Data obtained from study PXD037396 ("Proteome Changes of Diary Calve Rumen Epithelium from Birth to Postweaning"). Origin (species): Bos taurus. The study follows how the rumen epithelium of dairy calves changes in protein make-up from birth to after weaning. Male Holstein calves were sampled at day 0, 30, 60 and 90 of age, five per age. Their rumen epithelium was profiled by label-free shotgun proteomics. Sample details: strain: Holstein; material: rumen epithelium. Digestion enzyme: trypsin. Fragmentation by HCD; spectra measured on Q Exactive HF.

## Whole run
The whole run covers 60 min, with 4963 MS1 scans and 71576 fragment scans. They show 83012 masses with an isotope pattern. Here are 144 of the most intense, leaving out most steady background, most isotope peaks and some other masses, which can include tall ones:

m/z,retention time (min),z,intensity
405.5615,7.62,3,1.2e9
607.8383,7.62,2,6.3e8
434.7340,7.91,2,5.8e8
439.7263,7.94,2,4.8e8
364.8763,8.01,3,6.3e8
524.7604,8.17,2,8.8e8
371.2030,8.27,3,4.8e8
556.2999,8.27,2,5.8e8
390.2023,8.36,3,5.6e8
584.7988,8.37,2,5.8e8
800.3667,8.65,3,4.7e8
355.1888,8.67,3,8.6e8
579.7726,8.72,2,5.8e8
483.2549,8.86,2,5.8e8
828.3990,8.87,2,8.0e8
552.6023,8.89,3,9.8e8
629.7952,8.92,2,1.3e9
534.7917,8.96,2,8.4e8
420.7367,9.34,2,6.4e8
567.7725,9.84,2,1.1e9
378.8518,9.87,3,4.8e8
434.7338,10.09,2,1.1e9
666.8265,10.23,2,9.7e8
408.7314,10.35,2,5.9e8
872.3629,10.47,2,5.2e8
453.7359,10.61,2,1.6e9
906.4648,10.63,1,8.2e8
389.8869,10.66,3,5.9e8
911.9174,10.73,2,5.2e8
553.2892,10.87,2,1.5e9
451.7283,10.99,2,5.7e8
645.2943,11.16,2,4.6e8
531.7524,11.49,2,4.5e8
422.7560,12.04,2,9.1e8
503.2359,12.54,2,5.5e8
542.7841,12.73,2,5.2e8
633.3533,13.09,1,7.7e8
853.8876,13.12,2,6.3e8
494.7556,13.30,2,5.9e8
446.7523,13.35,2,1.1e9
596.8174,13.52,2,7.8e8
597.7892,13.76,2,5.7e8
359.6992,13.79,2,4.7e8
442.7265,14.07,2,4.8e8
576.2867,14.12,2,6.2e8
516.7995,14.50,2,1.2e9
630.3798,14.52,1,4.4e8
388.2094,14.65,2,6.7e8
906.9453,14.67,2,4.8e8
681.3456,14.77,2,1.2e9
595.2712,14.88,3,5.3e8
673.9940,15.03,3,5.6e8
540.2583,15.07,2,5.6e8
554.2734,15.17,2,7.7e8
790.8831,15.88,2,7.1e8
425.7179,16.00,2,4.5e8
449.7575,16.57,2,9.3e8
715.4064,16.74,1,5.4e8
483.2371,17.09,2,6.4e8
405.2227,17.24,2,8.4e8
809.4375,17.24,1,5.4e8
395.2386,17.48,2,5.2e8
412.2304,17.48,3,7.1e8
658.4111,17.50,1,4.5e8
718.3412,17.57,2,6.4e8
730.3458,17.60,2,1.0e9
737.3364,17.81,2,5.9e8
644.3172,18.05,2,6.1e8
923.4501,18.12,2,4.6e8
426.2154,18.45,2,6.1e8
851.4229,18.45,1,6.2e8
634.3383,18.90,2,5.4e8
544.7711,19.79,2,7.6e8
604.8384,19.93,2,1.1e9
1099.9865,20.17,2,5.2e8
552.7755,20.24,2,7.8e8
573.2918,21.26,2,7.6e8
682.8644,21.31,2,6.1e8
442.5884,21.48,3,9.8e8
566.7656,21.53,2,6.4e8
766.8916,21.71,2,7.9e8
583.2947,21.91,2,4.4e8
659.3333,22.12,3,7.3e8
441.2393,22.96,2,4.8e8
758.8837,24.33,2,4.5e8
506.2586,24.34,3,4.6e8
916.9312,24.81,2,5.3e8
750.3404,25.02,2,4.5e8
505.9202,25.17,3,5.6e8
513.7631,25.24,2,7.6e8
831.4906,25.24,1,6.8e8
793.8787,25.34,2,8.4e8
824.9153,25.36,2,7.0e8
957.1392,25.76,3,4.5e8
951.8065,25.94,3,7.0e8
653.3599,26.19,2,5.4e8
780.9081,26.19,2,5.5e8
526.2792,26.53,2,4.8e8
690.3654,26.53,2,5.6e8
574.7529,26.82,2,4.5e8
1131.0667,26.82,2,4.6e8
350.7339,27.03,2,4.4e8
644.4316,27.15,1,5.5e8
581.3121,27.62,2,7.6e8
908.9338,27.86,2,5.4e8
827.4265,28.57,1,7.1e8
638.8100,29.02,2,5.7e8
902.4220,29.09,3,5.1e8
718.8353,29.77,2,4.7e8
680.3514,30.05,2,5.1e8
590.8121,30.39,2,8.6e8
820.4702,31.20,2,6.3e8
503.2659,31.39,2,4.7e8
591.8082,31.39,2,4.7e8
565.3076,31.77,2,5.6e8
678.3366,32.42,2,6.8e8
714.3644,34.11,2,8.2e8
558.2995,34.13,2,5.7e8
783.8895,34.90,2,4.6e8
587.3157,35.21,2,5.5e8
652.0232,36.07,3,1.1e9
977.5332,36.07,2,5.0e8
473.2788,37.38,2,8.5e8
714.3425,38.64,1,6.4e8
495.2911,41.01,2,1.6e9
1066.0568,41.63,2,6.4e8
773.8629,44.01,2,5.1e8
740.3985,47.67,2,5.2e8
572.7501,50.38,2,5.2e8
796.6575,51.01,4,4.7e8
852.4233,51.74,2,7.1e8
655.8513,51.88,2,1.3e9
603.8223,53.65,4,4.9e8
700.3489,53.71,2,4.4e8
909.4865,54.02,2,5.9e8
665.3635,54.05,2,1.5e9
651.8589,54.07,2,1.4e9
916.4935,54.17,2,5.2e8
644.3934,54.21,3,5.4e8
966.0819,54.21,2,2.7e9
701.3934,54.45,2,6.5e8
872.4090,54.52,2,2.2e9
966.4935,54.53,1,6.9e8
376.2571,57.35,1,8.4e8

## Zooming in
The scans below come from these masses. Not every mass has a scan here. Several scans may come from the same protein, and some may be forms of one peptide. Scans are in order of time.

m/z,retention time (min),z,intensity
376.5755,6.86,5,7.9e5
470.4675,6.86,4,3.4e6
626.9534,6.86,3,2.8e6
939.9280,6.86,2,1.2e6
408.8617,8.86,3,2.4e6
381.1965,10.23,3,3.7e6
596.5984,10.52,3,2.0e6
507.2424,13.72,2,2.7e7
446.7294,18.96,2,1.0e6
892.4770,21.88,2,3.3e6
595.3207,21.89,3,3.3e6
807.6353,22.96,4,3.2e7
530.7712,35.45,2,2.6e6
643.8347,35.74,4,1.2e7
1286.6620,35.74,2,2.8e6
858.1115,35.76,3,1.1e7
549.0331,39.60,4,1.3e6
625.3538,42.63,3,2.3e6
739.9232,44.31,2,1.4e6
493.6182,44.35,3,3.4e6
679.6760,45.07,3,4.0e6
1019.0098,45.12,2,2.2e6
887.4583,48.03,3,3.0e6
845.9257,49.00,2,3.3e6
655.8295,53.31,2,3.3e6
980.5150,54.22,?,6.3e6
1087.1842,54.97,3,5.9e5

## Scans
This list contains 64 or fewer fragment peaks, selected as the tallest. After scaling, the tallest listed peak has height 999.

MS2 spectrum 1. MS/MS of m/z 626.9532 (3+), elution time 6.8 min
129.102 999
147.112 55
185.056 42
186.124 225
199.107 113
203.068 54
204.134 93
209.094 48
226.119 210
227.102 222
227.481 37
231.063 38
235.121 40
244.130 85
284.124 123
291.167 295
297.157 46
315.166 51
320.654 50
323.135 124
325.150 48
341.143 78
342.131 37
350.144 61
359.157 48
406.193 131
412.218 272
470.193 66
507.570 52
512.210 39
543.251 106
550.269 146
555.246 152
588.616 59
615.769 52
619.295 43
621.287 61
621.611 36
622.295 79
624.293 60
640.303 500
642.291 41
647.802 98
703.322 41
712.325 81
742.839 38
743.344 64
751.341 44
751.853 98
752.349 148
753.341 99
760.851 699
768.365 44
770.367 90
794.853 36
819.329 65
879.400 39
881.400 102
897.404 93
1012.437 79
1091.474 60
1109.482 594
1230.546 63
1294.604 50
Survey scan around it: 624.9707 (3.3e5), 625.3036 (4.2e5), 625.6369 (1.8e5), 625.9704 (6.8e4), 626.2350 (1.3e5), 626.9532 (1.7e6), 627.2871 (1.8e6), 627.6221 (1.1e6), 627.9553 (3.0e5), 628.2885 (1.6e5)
Fragment assignments: 129.102: y1-H2O | 147.112: y1 | 186.124: y2-H2O | 199.107: PE-CO internal | 203.068: a2 | 204.134: y2 | 226.119: QP internal | 227.102: PE internal | 231.063: b2 | 235.121: PH internal | 244.130: DK internal | 284.124: b5-H2O 2+ | 291.167: y3 | 297.157: EGK-H2O internal | 315.166: EGK internal | 320.654: y6 2+ | 341.143: b3-H2O | 342.131: b3-NH3 | 350.144: PHD internal | 359.157: b3 | 406.193: y4 | 412.218: KPEG internal | 507.570: y14 3+ | 543.251: y5 | 550.269: y15 3+ | 555.246: y10 2+ | 619.295: y11 2+ | 621.287: precursor-NH3 3+ | 622.295: y6-H2O | 624.293: PEGKPD internal | 640.303: y6 | 647.802: y12 2+ | 703.322: y13-H2O 2+ | 712.325: y13 2+ | 751.341: y7-NH3 | 751.853: y14-H2O 2+ | 752.349: b7-H2O | 753.341: b7-NH3 | 760.851: y14 2+ | 768.365: y7 | 770.367: b7 | 794.853: b14 2+ | 879.400: y8-H2O | 897.404: y8 | 1012.437: y9 | 1091.474: y10-H2O | 1109.482: y10 | 1294.604: y12
Peptide: DDKPEGKPDEQPHDSGK (very high, 99%)

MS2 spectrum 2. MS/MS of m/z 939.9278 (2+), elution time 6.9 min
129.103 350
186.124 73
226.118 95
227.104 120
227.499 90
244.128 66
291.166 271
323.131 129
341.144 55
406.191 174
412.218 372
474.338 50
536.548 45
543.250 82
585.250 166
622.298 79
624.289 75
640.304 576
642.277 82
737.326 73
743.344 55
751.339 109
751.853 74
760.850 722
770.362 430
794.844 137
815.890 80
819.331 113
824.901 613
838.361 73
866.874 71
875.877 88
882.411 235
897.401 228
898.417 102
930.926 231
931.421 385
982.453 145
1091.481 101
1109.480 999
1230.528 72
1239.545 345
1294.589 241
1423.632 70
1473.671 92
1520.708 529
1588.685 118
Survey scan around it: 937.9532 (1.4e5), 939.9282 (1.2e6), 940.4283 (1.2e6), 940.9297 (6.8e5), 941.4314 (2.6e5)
The same neutral mass as scan 1, at another charge and at about the same time. Recurring here: that scan's y3, y4, y5, y6, y8, y10, y12 and y14 2+.
Fragment assignments: 129.103: y1-H2O | 186.124: y2-H2O | 226.118: QP internal | 227.104: PE internal | 244.128: DK internal | 291.166: y3 | 341.144: b3-H2O | 406.191: y4 | 412.218: KPEG internal | 543.250: y5 | 585.250: b5 | 622.298: y6-H2O | 640.304: y6 | 642.277: b6 | 737.326: b13 2+ | 751.339: y7-NH3 | 751.853: y14-H2O 2+ | 760.850: y14 2+ | 770.362: b7 | 794.844: b14 2+ | 815.890: y15-H2O 2+ | 824.901: y15 2+ | 838.361: b15 2+ | 866.874: b16 2+ | 882.411: y16 2+ | 897.401: y8 | 930.926: precursor-H2O 2+ | 931.421: precursor-NH3 2+ | 982.453: b9 | 1091.481: y10-H2O | 1109.480: y10 | 1239.545: b11 | 1294.589: y12 | 1423.632: y13 | 1473.671: b13 | 1520.708: y14 | 1588.685: b14
Peptide: DDKPEGKPDEQPHDSGK (very high, 99%)

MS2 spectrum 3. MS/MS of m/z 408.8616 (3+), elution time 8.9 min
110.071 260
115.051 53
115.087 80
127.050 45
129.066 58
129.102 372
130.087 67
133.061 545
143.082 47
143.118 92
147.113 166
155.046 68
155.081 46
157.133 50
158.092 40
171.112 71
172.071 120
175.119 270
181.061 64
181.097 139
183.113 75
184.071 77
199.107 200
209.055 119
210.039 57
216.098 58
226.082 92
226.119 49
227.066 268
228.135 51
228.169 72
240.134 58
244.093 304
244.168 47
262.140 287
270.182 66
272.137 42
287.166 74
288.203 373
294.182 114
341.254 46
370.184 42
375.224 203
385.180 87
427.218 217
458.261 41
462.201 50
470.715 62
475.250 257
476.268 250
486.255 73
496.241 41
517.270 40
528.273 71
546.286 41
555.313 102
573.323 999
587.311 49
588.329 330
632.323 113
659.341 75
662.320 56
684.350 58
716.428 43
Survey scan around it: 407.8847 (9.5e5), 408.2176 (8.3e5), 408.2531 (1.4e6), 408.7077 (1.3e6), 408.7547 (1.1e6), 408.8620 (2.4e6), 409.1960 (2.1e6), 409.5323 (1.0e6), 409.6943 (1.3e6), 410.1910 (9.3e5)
Fragment assignments: 110.071: imm H | 155.046: b2-NH3 | 158.092: y1-NH3 | 172.071: b2 | 175.119: y1 | 288.203: y2 | 385.180: y6 2+ | 462.201: y8-NH3 2+ | 470.715: y8 2+ | 517.270: y4
Peptide: GNLGNHDNDLR (very high, 99%)

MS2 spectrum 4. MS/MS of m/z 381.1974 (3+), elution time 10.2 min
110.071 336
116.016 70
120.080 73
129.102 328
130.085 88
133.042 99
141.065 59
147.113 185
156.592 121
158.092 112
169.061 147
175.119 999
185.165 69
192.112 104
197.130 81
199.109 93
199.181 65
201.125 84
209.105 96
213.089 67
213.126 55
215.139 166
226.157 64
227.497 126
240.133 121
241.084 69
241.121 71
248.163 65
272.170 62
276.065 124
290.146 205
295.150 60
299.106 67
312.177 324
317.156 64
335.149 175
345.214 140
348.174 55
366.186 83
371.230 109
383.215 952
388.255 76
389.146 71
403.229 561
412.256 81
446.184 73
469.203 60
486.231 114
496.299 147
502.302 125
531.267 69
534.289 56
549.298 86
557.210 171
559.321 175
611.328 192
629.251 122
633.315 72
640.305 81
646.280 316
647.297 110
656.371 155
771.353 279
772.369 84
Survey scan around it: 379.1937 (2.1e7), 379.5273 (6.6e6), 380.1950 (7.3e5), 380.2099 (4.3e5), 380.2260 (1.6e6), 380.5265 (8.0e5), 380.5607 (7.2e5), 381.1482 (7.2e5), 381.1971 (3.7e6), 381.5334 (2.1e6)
Fragment assignments: 110.071: imm H | 133.042: imm C(cam) | 156.592: y2 2+ | 158.092: y1-NH3 | 175.119: y1 | 192.112: y3 2+ | 209.105: AH internal | 240.133: b2-H2O | 241.121: b2-NH3 | 276.065: C[Carbamidomethyl]D internal | 295.150: y2-NH3 | 312.177: y2 | 366.186: y3-NH3 | 371.230: b3 | 383.215: y3 | 389.146: LC[Carbamidomethyl]D internal | 496.299: y4 | 531.267: b4 | 611.328: y5 | 629.251: b5-NH3 | 646.280: b5 | 771.353: y6
Peptide: KELC[Carbamidomethyl]DIAHR (very high, 99%)

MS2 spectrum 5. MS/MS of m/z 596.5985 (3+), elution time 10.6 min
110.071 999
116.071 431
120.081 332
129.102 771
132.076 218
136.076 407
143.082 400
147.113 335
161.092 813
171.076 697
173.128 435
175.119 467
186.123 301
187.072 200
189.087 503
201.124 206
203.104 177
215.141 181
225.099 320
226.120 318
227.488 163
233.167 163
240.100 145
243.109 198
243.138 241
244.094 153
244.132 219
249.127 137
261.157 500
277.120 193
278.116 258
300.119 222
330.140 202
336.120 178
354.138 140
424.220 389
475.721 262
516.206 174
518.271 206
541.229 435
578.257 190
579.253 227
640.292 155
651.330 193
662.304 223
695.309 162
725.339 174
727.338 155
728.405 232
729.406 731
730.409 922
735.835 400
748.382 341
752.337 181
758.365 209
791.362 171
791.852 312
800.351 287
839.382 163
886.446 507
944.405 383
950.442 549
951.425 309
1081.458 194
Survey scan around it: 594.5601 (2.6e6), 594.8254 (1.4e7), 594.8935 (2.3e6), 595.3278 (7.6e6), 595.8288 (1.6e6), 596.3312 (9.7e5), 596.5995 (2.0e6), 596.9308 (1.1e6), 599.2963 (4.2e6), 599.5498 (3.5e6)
Fragment assignments: 110.071: imm H | 120.081: imm F | 161.092: a2 | 171.076: b2-H2O | 189.087: b2 | 300.119: b3-H2O | 330.140: y3 | 354.138: EHS internal | 516.206: y5 | 541.229: y10 2+ | 662.304: y12 2+ | 735.835: y13 2+ | 791.362: y14-H2O 2+ | 791.852: y14-NH3 2+ | 800.351: y14 2+ | 944.405: y9 | 1081.458: y10
Peptide: STEFLEHGDKQGEHSS (high, 90%)

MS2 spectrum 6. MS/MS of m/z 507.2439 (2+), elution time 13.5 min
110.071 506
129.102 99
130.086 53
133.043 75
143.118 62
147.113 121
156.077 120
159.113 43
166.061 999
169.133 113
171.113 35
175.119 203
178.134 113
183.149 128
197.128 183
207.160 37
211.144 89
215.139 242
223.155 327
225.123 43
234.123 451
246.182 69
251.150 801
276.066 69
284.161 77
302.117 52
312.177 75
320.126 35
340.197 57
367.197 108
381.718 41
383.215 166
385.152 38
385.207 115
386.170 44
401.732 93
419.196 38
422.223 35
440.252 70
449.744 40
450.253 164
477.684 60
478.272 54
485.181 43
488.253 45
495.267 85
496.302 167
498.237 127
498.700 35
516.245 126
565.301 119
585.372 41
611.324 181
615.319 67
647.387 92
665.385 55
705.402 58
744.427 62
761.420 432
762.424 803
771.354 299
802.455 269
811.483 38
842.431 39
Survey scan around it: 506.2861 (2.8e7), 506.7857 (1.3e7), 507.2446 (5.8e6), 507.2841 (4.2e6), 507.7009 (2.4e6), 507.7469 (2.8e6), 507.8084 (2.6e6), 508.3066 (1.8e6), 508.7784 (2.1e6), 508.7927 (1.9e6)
Against scan 4, this peptide measures about 128.10 Da lighter. Shared peaks include that scan's y1, y2, y3, y4, y5 and y6.
Fragment assignments: 110.071: imm H | 133.043: imm C(cam) | 175.119: y1 | 215.139: a2 | 225.123: b2-H2O | 312.177: y2 | 383.215: y3 | 385.152: b3-H2O | 496.302: y4 | 498.237: precursor-H2O 2+ | 611.324: y5 | 771.354: y6
Peptide: ELC[Carbamidomethyl]DIAHR (very high, 99%)

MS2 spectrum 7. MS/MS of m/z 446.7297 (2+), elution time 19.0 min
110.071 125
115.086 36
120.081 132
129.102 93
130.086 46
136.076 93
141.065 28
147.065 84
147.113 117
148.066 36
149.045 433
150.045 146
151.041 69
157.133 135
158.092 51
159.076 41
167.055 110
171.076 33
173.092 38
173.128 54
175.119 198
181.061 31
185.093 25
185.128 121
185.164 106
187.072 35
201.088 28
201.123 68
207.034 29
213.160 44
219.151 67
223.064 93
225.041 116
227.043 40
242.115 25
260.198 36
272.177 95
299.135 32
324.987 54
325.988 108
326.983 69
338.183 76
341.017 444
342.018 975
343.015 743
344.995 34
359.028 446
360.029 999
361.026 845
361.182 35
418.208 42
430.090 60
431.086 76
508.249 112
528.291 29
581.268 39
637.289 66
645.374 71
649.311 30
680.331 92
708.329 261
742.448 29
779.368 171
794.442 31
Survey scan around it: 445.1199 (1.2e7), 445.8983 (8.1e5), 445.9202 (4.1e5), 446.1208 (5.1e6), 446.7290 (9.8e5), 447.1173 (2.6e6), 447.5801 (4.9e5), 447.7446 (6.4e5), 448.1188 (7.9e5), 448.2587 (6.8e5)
Fragment assignments: 120.081: imm F | 157.133: a2 | 158.092: y1-NH3 | 175.119: y1 | 185.128: b2 | 361.182: y3 | 508.249: y4 | 637.289: y5 | 708.329: y6 | 779.368: y7
Peptide: LAAEFGER (high, 90%)

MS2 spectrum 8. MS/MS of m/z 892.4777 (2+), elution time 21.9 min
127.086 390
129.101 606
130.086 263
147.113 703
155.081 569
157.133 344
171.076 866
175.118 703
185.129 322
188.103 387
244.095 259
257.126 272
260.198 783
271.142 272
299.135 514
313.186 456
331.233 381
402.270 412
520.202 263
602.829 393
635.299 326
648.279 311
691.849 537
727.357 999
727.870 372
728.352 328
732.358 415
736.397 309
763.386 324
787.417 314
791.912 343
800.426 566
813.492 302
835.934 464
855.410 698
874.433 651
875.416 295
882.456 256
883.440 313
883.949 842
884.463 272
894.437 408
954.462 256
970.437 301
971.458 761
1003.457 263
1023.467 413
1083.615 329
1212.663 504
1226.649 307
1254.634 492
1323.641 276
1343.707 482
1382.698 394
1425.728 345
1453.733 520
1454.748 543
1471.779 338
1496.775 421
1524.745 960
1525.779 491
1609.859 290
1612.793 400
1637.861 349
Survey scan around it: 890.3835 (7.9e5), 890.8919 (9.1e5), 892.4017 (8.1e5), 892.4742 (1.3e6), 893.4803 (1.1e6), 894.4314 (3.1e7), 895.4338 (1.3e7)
Fragment assignments: 129.101: y1-H2O | 130.086: y1-NH3 | 147.113: y1 | 157.133: a2 | 185.129: b2 | 244.095: EN internal | 257.126: QQ internal | 260.198: y2 | 271.142: QAA internal | 313.186: b3 | 331.233: y3 | 402.270: y4 | 691.849: b12 2+ | 727.357: b13 2+ | 727.870: y13-NH3 2+ | 736.397: y13 2+ | 791.912: y14-NH3 2+ | 800.426: y14 2+ | 813.492: y8 | 835.934: y15 2+ | 883.949: precursor-NH3 2+ | 954.462: b8-NH3 | 971.458: b8 | 1083.615: y10 | 1212.663: y11 | 1254.634: b11 | 1343.707: y12 | 1382.698: b12 | 1425.728: a13 | 1453.733: b13 | 1454.748: y13-NH3 | 1471.779: y13 | 1496.775: a14 | 1524.745: b14 | 1609.859: a15 | 1637.861: b15
Peptide: LAQQMENRPSVQAALK (very high, 99%)

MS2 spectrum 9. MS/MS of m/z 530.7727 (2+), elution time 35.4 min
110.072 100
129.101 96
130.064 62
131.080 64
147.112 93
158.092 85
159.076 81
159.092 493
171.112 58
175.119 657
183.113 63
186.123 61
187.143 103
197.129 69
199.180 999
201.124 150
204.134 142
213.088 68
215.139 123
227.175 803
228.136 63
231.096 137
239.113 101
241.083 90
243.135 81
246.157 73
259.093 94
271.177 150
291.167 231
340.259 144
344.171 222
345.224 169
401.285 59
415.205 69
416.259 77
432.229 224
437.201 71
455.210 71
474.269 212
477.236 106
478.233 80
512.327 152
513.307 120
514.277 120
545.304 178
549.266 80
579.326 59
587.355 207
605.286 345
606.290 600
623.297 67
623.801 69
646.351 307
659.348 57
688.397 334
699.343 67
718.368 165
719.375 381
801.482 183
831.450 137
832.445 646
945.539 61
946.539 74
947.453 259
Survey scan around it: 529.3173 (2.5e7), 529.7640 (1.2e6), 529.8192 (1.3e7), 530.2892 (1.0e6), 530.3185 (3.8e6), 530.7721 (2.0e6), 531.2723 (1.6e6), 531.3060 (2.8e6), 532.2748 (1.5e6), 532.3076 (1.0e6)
Fragment assignments: 158.092: y1-NH3 | 159.092: imm W | 175.119: y1 | 201.124: a2 | 271.177: y2-NH3 | 415.205: b3 | 416.259: y3 | 545.304: y4 | 646.351: y5 | 832.445: y6 | 947.453: y7
Peptide: LDWTEQIR (very high, 99%)
Another precursor seems to contribute: EELTLEGIR, 2+, precursor 530.29. Ions: 259.093: b2 | 345.224: y3 | 474.269: y4 | 688.397: y6 | 801.482: y7

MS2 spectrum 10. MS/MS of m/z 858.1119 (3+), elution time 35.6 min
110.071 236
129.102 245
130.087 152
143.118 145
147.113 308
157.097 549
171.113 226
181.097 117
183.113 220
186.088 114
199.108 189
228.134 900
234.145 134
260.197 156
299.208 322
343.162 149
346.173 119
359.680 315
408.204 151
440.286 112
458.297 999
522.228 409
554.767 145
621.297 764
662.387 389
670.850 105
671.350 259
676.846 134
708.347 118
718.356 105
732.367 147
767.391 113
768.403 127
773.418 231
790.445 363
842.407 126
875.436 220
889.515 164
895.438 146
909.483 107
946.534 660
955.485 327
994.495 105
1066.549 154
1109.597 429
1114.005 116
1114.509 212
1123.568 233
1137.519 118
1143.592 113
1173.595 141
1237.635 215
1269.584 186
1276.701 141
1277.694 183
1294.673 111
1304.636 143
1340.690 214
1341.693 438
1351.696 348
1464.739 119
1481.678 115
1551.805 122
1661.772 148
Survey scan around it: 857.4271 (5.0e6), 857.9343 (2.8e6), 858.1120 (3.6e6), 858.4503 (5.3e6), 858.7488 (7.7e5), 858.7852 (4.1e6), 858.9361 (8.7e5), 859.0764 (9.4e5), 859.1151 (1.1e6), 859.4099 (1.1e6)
Fragment assignments: 110.071: imm H | 129.102: a2 | 130.087: y1-NH3 | 143.118: AV-CO internal | 147.113: y1 | 157.097: b2 | 171.113: AV internal | 181.097: PT-H2O internal | 186.088: GQ internal | 199.108: PT internal | 228.134: b3 | 260.197: y2 | 343.162: GAVD internal | 346.173: FPT internal | 440.286: y4-H2O | 458.297: y4 | 554.767: b11 2+ | 662.387: y6 | 732.367: b15 2+ | 773.418: y7-NH3 | 790.445: y7 | 842.407: b17 2+ | 875.436: b9-H2O | 889.515: y8 | 946.534: y9 | 1109.597: y10 | 1123.568: y21 2+ | 1294.673: y12 | 1351.696: y13 | 1551.805: y15
Peptide: VGAVDADKHQSLGGQYGVQGFPTIK (very high, 99%)

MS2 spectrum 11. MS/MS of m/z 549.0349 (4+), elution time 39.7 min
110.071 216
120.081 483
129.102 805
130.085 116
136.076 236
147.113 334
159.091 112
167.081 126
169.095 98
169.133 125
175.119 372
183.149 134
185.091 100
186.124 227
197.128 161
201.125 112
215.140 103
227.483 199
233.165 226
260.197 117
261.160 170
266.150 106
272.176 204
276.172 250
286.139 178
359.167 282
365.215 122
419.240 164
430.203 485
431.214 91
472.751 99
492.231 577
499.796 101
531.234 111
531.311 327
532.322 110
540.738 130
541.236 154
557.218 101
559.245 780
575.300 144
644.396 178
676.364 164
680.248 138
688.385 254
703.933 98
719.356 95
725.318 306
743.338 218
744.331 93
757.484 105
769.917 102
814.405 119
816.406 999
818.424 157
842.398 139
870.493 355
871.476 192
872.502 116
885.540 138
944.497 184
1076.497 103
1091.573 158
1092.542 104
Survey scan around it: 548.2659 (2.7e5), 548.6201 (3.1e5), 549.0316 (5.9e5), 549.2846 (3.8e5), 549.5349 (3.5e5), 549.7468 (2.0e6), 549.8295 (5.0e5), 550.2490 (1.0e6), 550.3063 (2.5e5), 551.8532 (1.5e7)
Fragment assignments: 120.081: imm F | 129.102: y1-H2O | 130.085: y1-NH3 | 147.113: y1 | 260.197: y2 | 359.167: b3 | 430.203: b4 | 472.751: y8 2+ | 541.236: b5-H2O | 557.218: PSDEQ internal | 559.245: b5 | 676.364: y11 2+ | 719.356: y6 | 725.318: b7-H2O | 743.338: b7 | 814.405: a8 | 816.406: y7 | 842.398: b8 | 944.497: y8 | 1091.573: y9
Peptide: RSDAEPSVFLFKPSDEQLK (very high, 99%)

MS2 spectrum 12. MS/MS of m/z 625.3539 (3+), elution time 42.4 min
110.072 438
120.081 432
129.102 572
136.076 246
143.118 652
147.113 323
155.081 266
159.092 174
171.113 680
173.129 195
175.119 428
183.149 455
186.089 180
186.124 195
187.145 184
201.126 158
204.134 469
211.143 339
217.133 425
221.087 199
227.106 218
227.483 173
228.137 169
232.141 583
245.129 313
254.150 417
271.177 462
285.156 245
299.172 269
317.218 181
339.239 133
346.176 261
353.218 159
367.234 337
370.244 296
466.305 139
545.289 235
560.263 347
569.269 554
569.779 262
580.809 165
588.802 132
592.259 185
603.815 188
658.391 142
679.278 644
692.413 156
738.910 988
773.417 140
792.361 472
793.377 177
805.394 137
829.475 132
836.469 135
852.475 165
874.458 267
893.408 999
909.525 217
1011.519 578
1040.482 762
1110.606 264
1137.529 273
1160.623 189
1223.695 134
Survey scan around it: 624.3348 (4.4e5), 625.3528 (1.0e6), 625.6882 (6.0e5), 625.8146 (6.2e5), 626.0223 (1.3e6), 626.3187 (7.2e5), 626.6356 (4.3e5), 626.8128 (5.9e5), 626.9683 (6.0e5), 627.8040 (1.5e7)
Fragment assignments: 110.072: imm H | 129.102: y1-H2O | 143.118: a2 | 147.113: y1 | 171.113: b2 | 186.089: AGG internal | 186.124: y2-H2O | 204.134: y2 | 228.137: b3 | 254.150: PGV internal | 285.156: b4 | 299.172: AGGL internal | 317.218: y3 | 367.234: LPGV internal | 370.244: y4-H2O | 466.305: PGVLV internal | 658.391: y7 | 738.910: y15 2+ | 773.417: y8 | 852.475: y18 2+ | 874.458: y9 | 1011.519: y10 | 1110.606: y11 | 1223.695: y12
Peptide: VAGGLPGVLVHTDAAQALGK (very high, 99%)

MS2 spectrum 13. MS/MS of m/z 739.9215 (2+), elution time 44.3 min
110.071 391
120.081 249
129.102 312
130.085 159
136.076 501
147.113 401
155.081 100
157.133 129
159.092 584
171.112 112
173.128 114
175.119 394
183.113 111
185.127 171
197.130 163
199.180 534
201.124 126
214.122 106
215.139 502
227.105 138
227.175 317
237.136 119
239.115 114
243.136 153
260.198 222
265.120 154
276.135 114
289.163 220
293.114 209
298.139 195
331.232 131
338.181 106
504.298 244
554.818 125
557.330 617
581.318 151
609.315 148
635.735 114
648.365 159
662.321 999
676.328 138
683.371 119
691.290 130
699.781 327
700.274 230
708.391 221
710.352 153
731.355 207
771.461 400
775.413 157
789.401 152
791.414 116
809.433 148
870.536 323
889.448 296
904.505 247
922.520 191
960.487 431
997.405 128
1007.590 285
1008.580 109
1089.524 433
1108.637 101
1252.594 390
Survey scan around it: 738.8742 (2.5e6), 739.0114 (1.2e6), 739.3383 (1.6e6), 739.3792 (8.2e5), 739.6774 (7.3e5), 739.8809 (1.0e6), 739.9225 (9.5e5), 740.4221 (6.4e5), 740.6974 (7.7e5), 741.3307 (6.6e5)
Fragment assignments: 110.071: imm H | 129.102: y1-H2O | 130.085: y1-NH3 | 147.113: y1 | 157.133: a2 | 159.092: imm W | 185.127: b2 | 260.198: y2 | 298.139: PEA internal | 331.232: y3 | 338.181: THV internal | 504.298: y9 2+ | 554.818: y10 2+ | 557.330: y5 | 581.318: a5 | 609.315: b5 | 683.371: y12 2+ | 708.391: b6 | 771.461: y7 | 791.414: b7-H2O | 809.433: b7 | 870.536: y8 | 904.505: b8-H2O | 922.520: b8 | 1007.590: y9 | 1108.637: y10
Peptide: IAWTHVTIPEALK (very high, 99%)
Another precursor seems to contribute: LLYEANLPENFR, 2+, precursor 739.88. Ions: 175.119: y1 | 227.175: b2 | 775.413: y6 | 889.448: y7 | 960.487: y8 | 1252.594: y10

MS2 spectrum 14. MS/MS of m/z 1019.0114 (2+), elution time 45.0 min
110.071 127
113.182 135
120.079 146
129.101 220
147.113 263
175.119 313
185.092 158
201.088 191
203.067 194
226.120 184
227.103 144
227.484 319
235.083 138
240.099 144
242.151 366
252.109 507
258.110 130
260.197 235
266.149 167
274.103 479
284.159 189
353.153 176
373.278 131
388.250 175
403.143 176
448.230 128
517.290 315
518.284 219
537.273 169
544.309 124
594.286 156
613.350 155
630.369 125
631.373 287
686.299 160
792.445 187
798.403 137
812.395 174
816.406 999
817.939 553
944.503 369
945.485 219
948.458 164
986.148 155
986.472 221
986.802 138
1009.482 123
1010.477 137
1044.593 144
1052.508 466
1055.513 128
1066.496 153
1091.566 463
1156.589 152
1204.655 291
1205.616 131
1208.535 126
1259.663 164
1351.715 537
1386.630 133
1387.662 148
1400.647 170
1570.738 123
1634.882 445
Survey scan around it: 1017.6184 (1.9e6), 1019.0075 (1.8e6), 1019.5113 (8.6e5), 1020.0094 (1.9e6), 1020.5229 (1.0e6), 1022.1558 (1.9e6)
Relative to scan 11, this peptide measures about 156.10 Da lighter. Shared peaks include that scan's y1, y2, y7, y8 and y9. Shifted by that mass: scan 11's b3 to 203.067 (b2 here), b4 to 274.103 (b3 here), b5 to 403.143 (b4 here), b8 to 686.299 (b7 here).
Fragment assignments: 120.079: imm F | 129.101: y1-H2O | 147.113: y1 | 185.092: PS internal | 201.088: AE internal | 203.067: b2 | 227.103: EP internal | 240.099: EQ-H2O internal | 242.151: QL internal | 258.110: EQ internal | 260.197: y2 | 266.149: PSV-H2O internal | 274.103: b3 | 284.159: PSV internal | 388.250: y3 | 403.143: b4 | 517.290: y4 | 544.309: PSVFL internal | 686.299: b7 | 798.403: y7-H2O | 816.406: y7 | 817.939: y14 2+ | 944.503: y8 | 1091.566: y9 | 1204.655: y10 | 1351.715: y11 | 1387.662: b13-H2O | 1634.882: y14
Peptide: SDAEPSVFLFKPSDEQLK (very high, 99%)
Another precursor seems to contribute: NHTLALTETGSVFAFGENK, 2+, precursor 1018.52. Ions: 252.109: b2 | 353.153: b3 | 537.273: b5 | 594.286: y5 | 812.395: y7 | 1055.513: y10

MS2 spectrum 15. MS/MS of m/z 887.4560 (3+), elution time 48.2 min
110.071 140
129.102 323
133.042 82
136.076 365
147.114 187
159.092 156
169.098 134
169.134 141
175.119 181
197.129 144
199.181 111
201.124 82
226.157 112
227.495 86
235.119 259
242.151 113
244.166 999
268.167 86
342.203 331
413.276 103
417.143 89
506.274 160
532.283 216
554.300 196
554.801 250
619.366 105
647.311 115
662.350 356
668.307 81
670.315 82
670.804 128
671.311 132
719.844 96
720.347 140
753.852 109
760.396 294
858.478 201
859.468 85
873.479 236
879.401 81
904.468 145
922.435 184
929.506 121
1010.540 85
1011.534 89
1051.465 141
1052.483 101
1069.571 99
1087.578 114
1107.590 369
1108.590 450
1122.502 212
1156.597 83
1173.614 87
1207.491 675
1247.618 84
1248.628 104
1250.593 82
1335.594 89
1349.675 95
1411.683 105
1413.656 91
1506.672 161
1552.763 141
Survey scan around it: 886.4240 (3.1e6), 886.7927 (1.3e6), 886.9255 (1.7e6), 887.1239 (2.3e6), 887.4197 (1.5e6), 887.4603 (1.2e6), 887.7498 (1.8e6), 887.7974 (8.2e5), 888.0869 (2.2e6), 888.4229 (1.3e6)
Fragment assignments: 110.071: imm H | 175.119: y1 | 532.283: y6 | 554.300: y11 2+ | 554.801: y11 2+ 13C | 647.311: y7 | 760.396: y8 | 873.479: y9 | 1010.540: y10 | 1107.590: y11 | 1108.590: y11 13C
Peptide: KTCEEHQLCVVAVLPHILDTGAAGR (high, 90%)

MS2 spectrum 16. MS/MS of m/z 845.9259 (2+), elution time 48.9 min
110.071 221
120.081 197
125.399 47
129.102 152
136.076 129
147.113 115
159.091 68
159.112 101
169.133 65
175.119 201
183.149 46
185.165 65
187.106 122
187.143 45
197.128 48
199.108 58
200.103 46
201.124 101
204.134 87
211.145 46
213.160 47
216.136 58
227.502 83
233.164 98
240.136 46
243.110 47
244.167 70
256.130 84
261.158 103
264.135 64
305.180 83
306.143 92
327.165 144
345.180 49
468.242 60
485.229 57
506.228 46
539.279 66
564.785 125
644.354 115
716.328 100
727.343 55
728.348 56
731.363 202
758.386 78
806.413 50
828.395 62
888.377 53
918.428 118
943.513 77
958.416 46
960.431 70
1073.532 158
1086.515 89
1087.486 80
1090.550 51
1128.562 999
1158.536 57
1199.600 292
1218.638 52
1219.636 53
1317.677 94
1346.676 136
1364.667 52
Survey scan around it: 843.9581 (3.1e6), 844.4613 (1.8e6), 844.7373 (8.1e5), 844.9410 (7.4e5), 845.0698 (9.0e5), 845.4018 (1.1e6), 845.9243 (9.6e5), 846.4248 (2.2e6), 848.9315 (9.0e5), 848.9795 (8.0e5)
Fragment assignments: 120.081: imm F | 159.112: a2 | 169.133: PV-CO internal | 175.119: y1 | 183.149: PL-CO internal | 185.165: VL-CO internal | 187.106: b2 | 197.128: PV internal | 211.145: PL internal | 213.160: VL internal | 256.130: b3-H2O | 306.143: SAF internal | 327.165: b4-H2O | 345.180: b4 | 564.785: y9 2+ | 644.354: y5 | 758.386: y6 | 918.428: y7 | 1128.562: y9 | 1199.600: y10 | 1346.676: y11
Peptide: SVSAFAPLC[Carbamidomethyl]NPVLC[Carbamidomethyl]R (very high, 99%)
Another precursor seems to contribute: QAFTDVATGSLGQGLGAAC[Carbamidomethyl]GMAYTGK, 3+, precursor 844.74. Ions: 147.113: y1 | 200.103: b2 | 204.134: y2 | 305.180: y3 | 468.242: y4 | 539.279: y5 | 727.343: y7 | 958.416: y9

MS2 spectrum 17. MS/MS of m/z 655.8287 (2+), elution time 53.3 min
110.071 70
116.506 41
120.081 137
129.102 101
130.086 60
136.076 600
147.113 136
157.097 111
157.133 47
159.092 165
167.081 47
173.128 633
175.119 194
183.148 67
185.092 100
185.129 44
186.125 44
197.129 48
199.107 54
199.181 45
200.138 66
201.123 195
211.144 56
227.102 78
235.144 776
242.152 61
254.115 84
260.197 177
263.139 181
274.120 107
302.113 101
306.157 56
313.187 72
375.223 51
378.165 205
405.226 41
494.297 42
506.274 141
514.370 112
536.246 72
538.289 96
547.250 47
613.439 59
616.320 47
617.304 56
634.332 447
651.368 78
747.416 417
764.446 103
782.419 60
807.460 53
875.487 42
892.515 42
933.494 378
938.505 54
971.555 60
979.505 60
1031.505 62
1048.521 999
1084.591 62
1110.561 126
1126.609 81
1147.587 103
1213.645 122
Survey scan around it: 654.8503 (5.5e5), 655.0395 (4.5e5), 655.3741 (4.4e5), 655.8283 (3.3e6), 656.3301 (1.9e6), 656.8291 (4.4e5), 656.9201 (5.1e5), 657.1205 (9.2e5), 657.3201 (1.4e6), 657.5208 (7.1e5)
Fragment assignments: 136.076: imm Y | 159.092: imm W | 173.128: TV-CO internal | 175.119: y1 | 201.123: TV internal | 235.144: a2 | 242.152: IQ internal | 263.139: b2 | 274.120: DW-CO internal | 302.113: DW internal | 306.157: y2 | 378.165: b3 | 405.226: y3 | 506.274: y4 | 616.320: y5-H2O | 617.304: y5-NH3 | 634.332: y5 | 747.416: y6 | 933.494: y7 | 1048.521: y8 | 1147.587: y9
Peptide: YVDWIQTVMR (very high, 99%)

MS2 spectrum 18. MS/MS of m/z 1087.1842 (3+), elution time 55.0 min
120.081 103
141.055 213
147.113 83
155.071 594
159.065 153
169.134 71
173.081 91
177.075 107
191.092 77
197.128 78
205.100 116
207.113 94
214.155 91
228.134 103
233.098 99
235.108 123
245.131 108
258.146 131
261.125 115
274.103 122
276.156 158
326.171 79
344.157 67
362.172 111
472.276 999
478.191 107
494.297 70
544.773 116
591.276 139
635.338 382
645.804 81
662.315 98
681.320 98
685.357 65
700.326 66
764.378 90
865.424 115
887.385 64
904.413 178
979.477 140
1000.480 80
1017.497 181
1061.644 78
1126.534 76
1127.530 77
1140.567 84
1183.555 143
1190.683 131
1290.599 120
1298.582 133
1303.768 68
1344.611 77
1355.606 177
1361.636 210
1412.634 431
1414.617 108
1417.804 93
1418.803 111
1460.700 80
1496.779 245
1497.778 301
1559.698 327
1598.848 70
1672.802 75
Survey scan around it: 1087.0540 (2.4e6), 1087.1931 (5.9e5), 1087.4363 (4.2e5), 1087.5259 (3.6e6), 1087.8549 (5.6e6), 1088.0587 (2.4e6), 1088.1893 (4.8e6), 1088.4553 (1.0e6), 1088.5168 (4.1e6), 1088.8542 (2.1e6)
Fragment assignments: 120.081: imm F | 147.113: y1 | 169.134: PV-CO internal | 197.128: PV internal | 207.113: a2 | 228.134: VQ internal | 235.108: b2 | 258.146: y2-H2O | 261.125: YP internal | 274.103: ASD internal | 276.156: y2 | 326.171: PVE internal | 472.276: y4 | 478.191: b5 | 591.276: b6 | 635.338: y5 | 662.315: b7 | 764.378: y6 | 865.424: y7 | 887.385: b9-NH3 | 904.413: b9 | 979.477: y8 | 1000.480: b10-NH3 | 1017.497: b10 | 1126.534: y9 | 1127.530: y9 13C | 1183.555: y10 | 1290.599: b13 | 1344.611: b14-NH3 | 1361.636: b14 | 1460.700: b15
Peptide: AYAGDIANQLASDAVQIFGGNGFNTEYPVEK (very high, 99%)

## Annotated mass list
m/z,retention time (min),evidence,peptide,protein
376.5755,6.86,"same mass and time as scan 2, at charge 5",DDKPEGKPDEQPHDSGK,Uncharacterized protein C5orf46 homolog (Q3T146)
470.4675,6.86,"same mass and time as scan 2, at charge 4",DDKPEGKPDEQPHDSGK,Uncharacterized protein C5orf46 homolog (Q3T146)
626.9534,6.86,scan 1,DDKPEGKPDEQPHDSGK,Uncharacterized protein C5orf46 homolog (Q3T146)
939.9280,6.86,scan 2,DDKPEGKPDEQPHDSGK,Uncharacterized protein C5orf46 homolog (Q3T146)
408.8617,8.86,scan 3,GNLGNHDNDLR,KLNK
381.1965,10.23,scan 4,KELC[Carbamidomethyl]DIAHR,ALDOA
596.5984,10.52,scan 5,STEFLEHGDKQGEHSS,Uncharacterized protein C5orf46 homolog (Q3T146)
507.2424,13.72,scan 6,ELC[Carbamidomethyl]DIAHR,ALDOA
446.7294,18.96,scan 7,LAAEFGER,SCLY
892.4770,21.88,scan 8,LAQQMENRPSVQAALK,CHTOP
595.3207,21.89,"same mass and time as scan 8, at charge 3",LAQQMENRPSVQAALK,CHTOP
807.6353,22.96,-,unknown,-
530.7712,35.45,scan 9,LDWTEQIR,KLNK
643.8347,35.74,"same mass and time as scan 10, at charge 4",VGAVDADKHQSLGGQYGVQGFPTIK,PDIA6
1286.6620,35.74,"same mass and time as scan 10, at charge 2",VGAVDADKHQSLGGQYGVQGFPTIK,PDIA6
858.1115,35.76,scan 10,VGAVDADKHQSLGGQYGVQGFPTIK,PDIA6
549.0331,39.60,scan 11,RSDAEPSVFLFKPSDEQLK,IGK
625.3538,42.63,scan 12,VAGGLPGVLVHTDAAQALGK,SCLY
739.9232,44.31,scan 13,IAWTHVTIPEALK,TOLLIP
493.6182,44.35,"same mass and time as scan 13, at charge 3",IAWTHVTIPEALK,TOLLIP
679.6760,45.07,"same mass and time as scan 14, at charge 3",SDAEPSVFLFKPSDEQLK,IGK
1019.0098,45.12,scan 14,SDAEPSVFLFKPSDEQLK,IGK
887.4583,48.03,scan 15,KTCEEHQLCVVAVLPHILDTGAAGR,PDIA6
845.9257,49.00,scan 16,SVSAFAPLC[Carbamidomethyl]NPVLC[Carbamidomethyl]R,ESD
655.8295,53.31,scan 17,YVDWIQTVMR,KLNK
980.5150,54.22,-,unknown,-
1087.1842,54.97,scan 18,AYAGDIANQLASDAVQIFGGNGFNTEYPVEK,ACADM

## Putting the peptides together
- Scans 1, 2 and 5: 2 peptides of Uncharacterized protein C5orf46 homolog (Q3T146). These scans cover residues 24-40 and 72-87 of its 88 residues.
- Scans 3, 9 and 17: 3 peptides of Kallikrein K (KLNK, A0A1R3UDV1). These scans cover residues 94-101, 114-124 and 251-260 of its 262 residues.
- Scans 4 and 6: 2 peptides of Fructose-bisphosphate aldolase (ALDOA, A0ABI0NJ70). These scans cover residues 95-103 of its 445 residues.
- Scans 7 and 12: 2 peptides of Selenocysteine lyase (SCLY, A2VDS1). These scans cover residues 214-233 and 327-334 of its 437 residues.
- Scans 10 and 15: 2 peptides of Protein disulfide-isomerase A6 (PDIA6, A6QNL5). These scans cover residues 91-115 and 302-326 of its 453 residues.
- Scans 11 and 14: 2 peptides of IGK protein (IGK, Q05B55). These scans cover residues 133-151 of its 240 residues.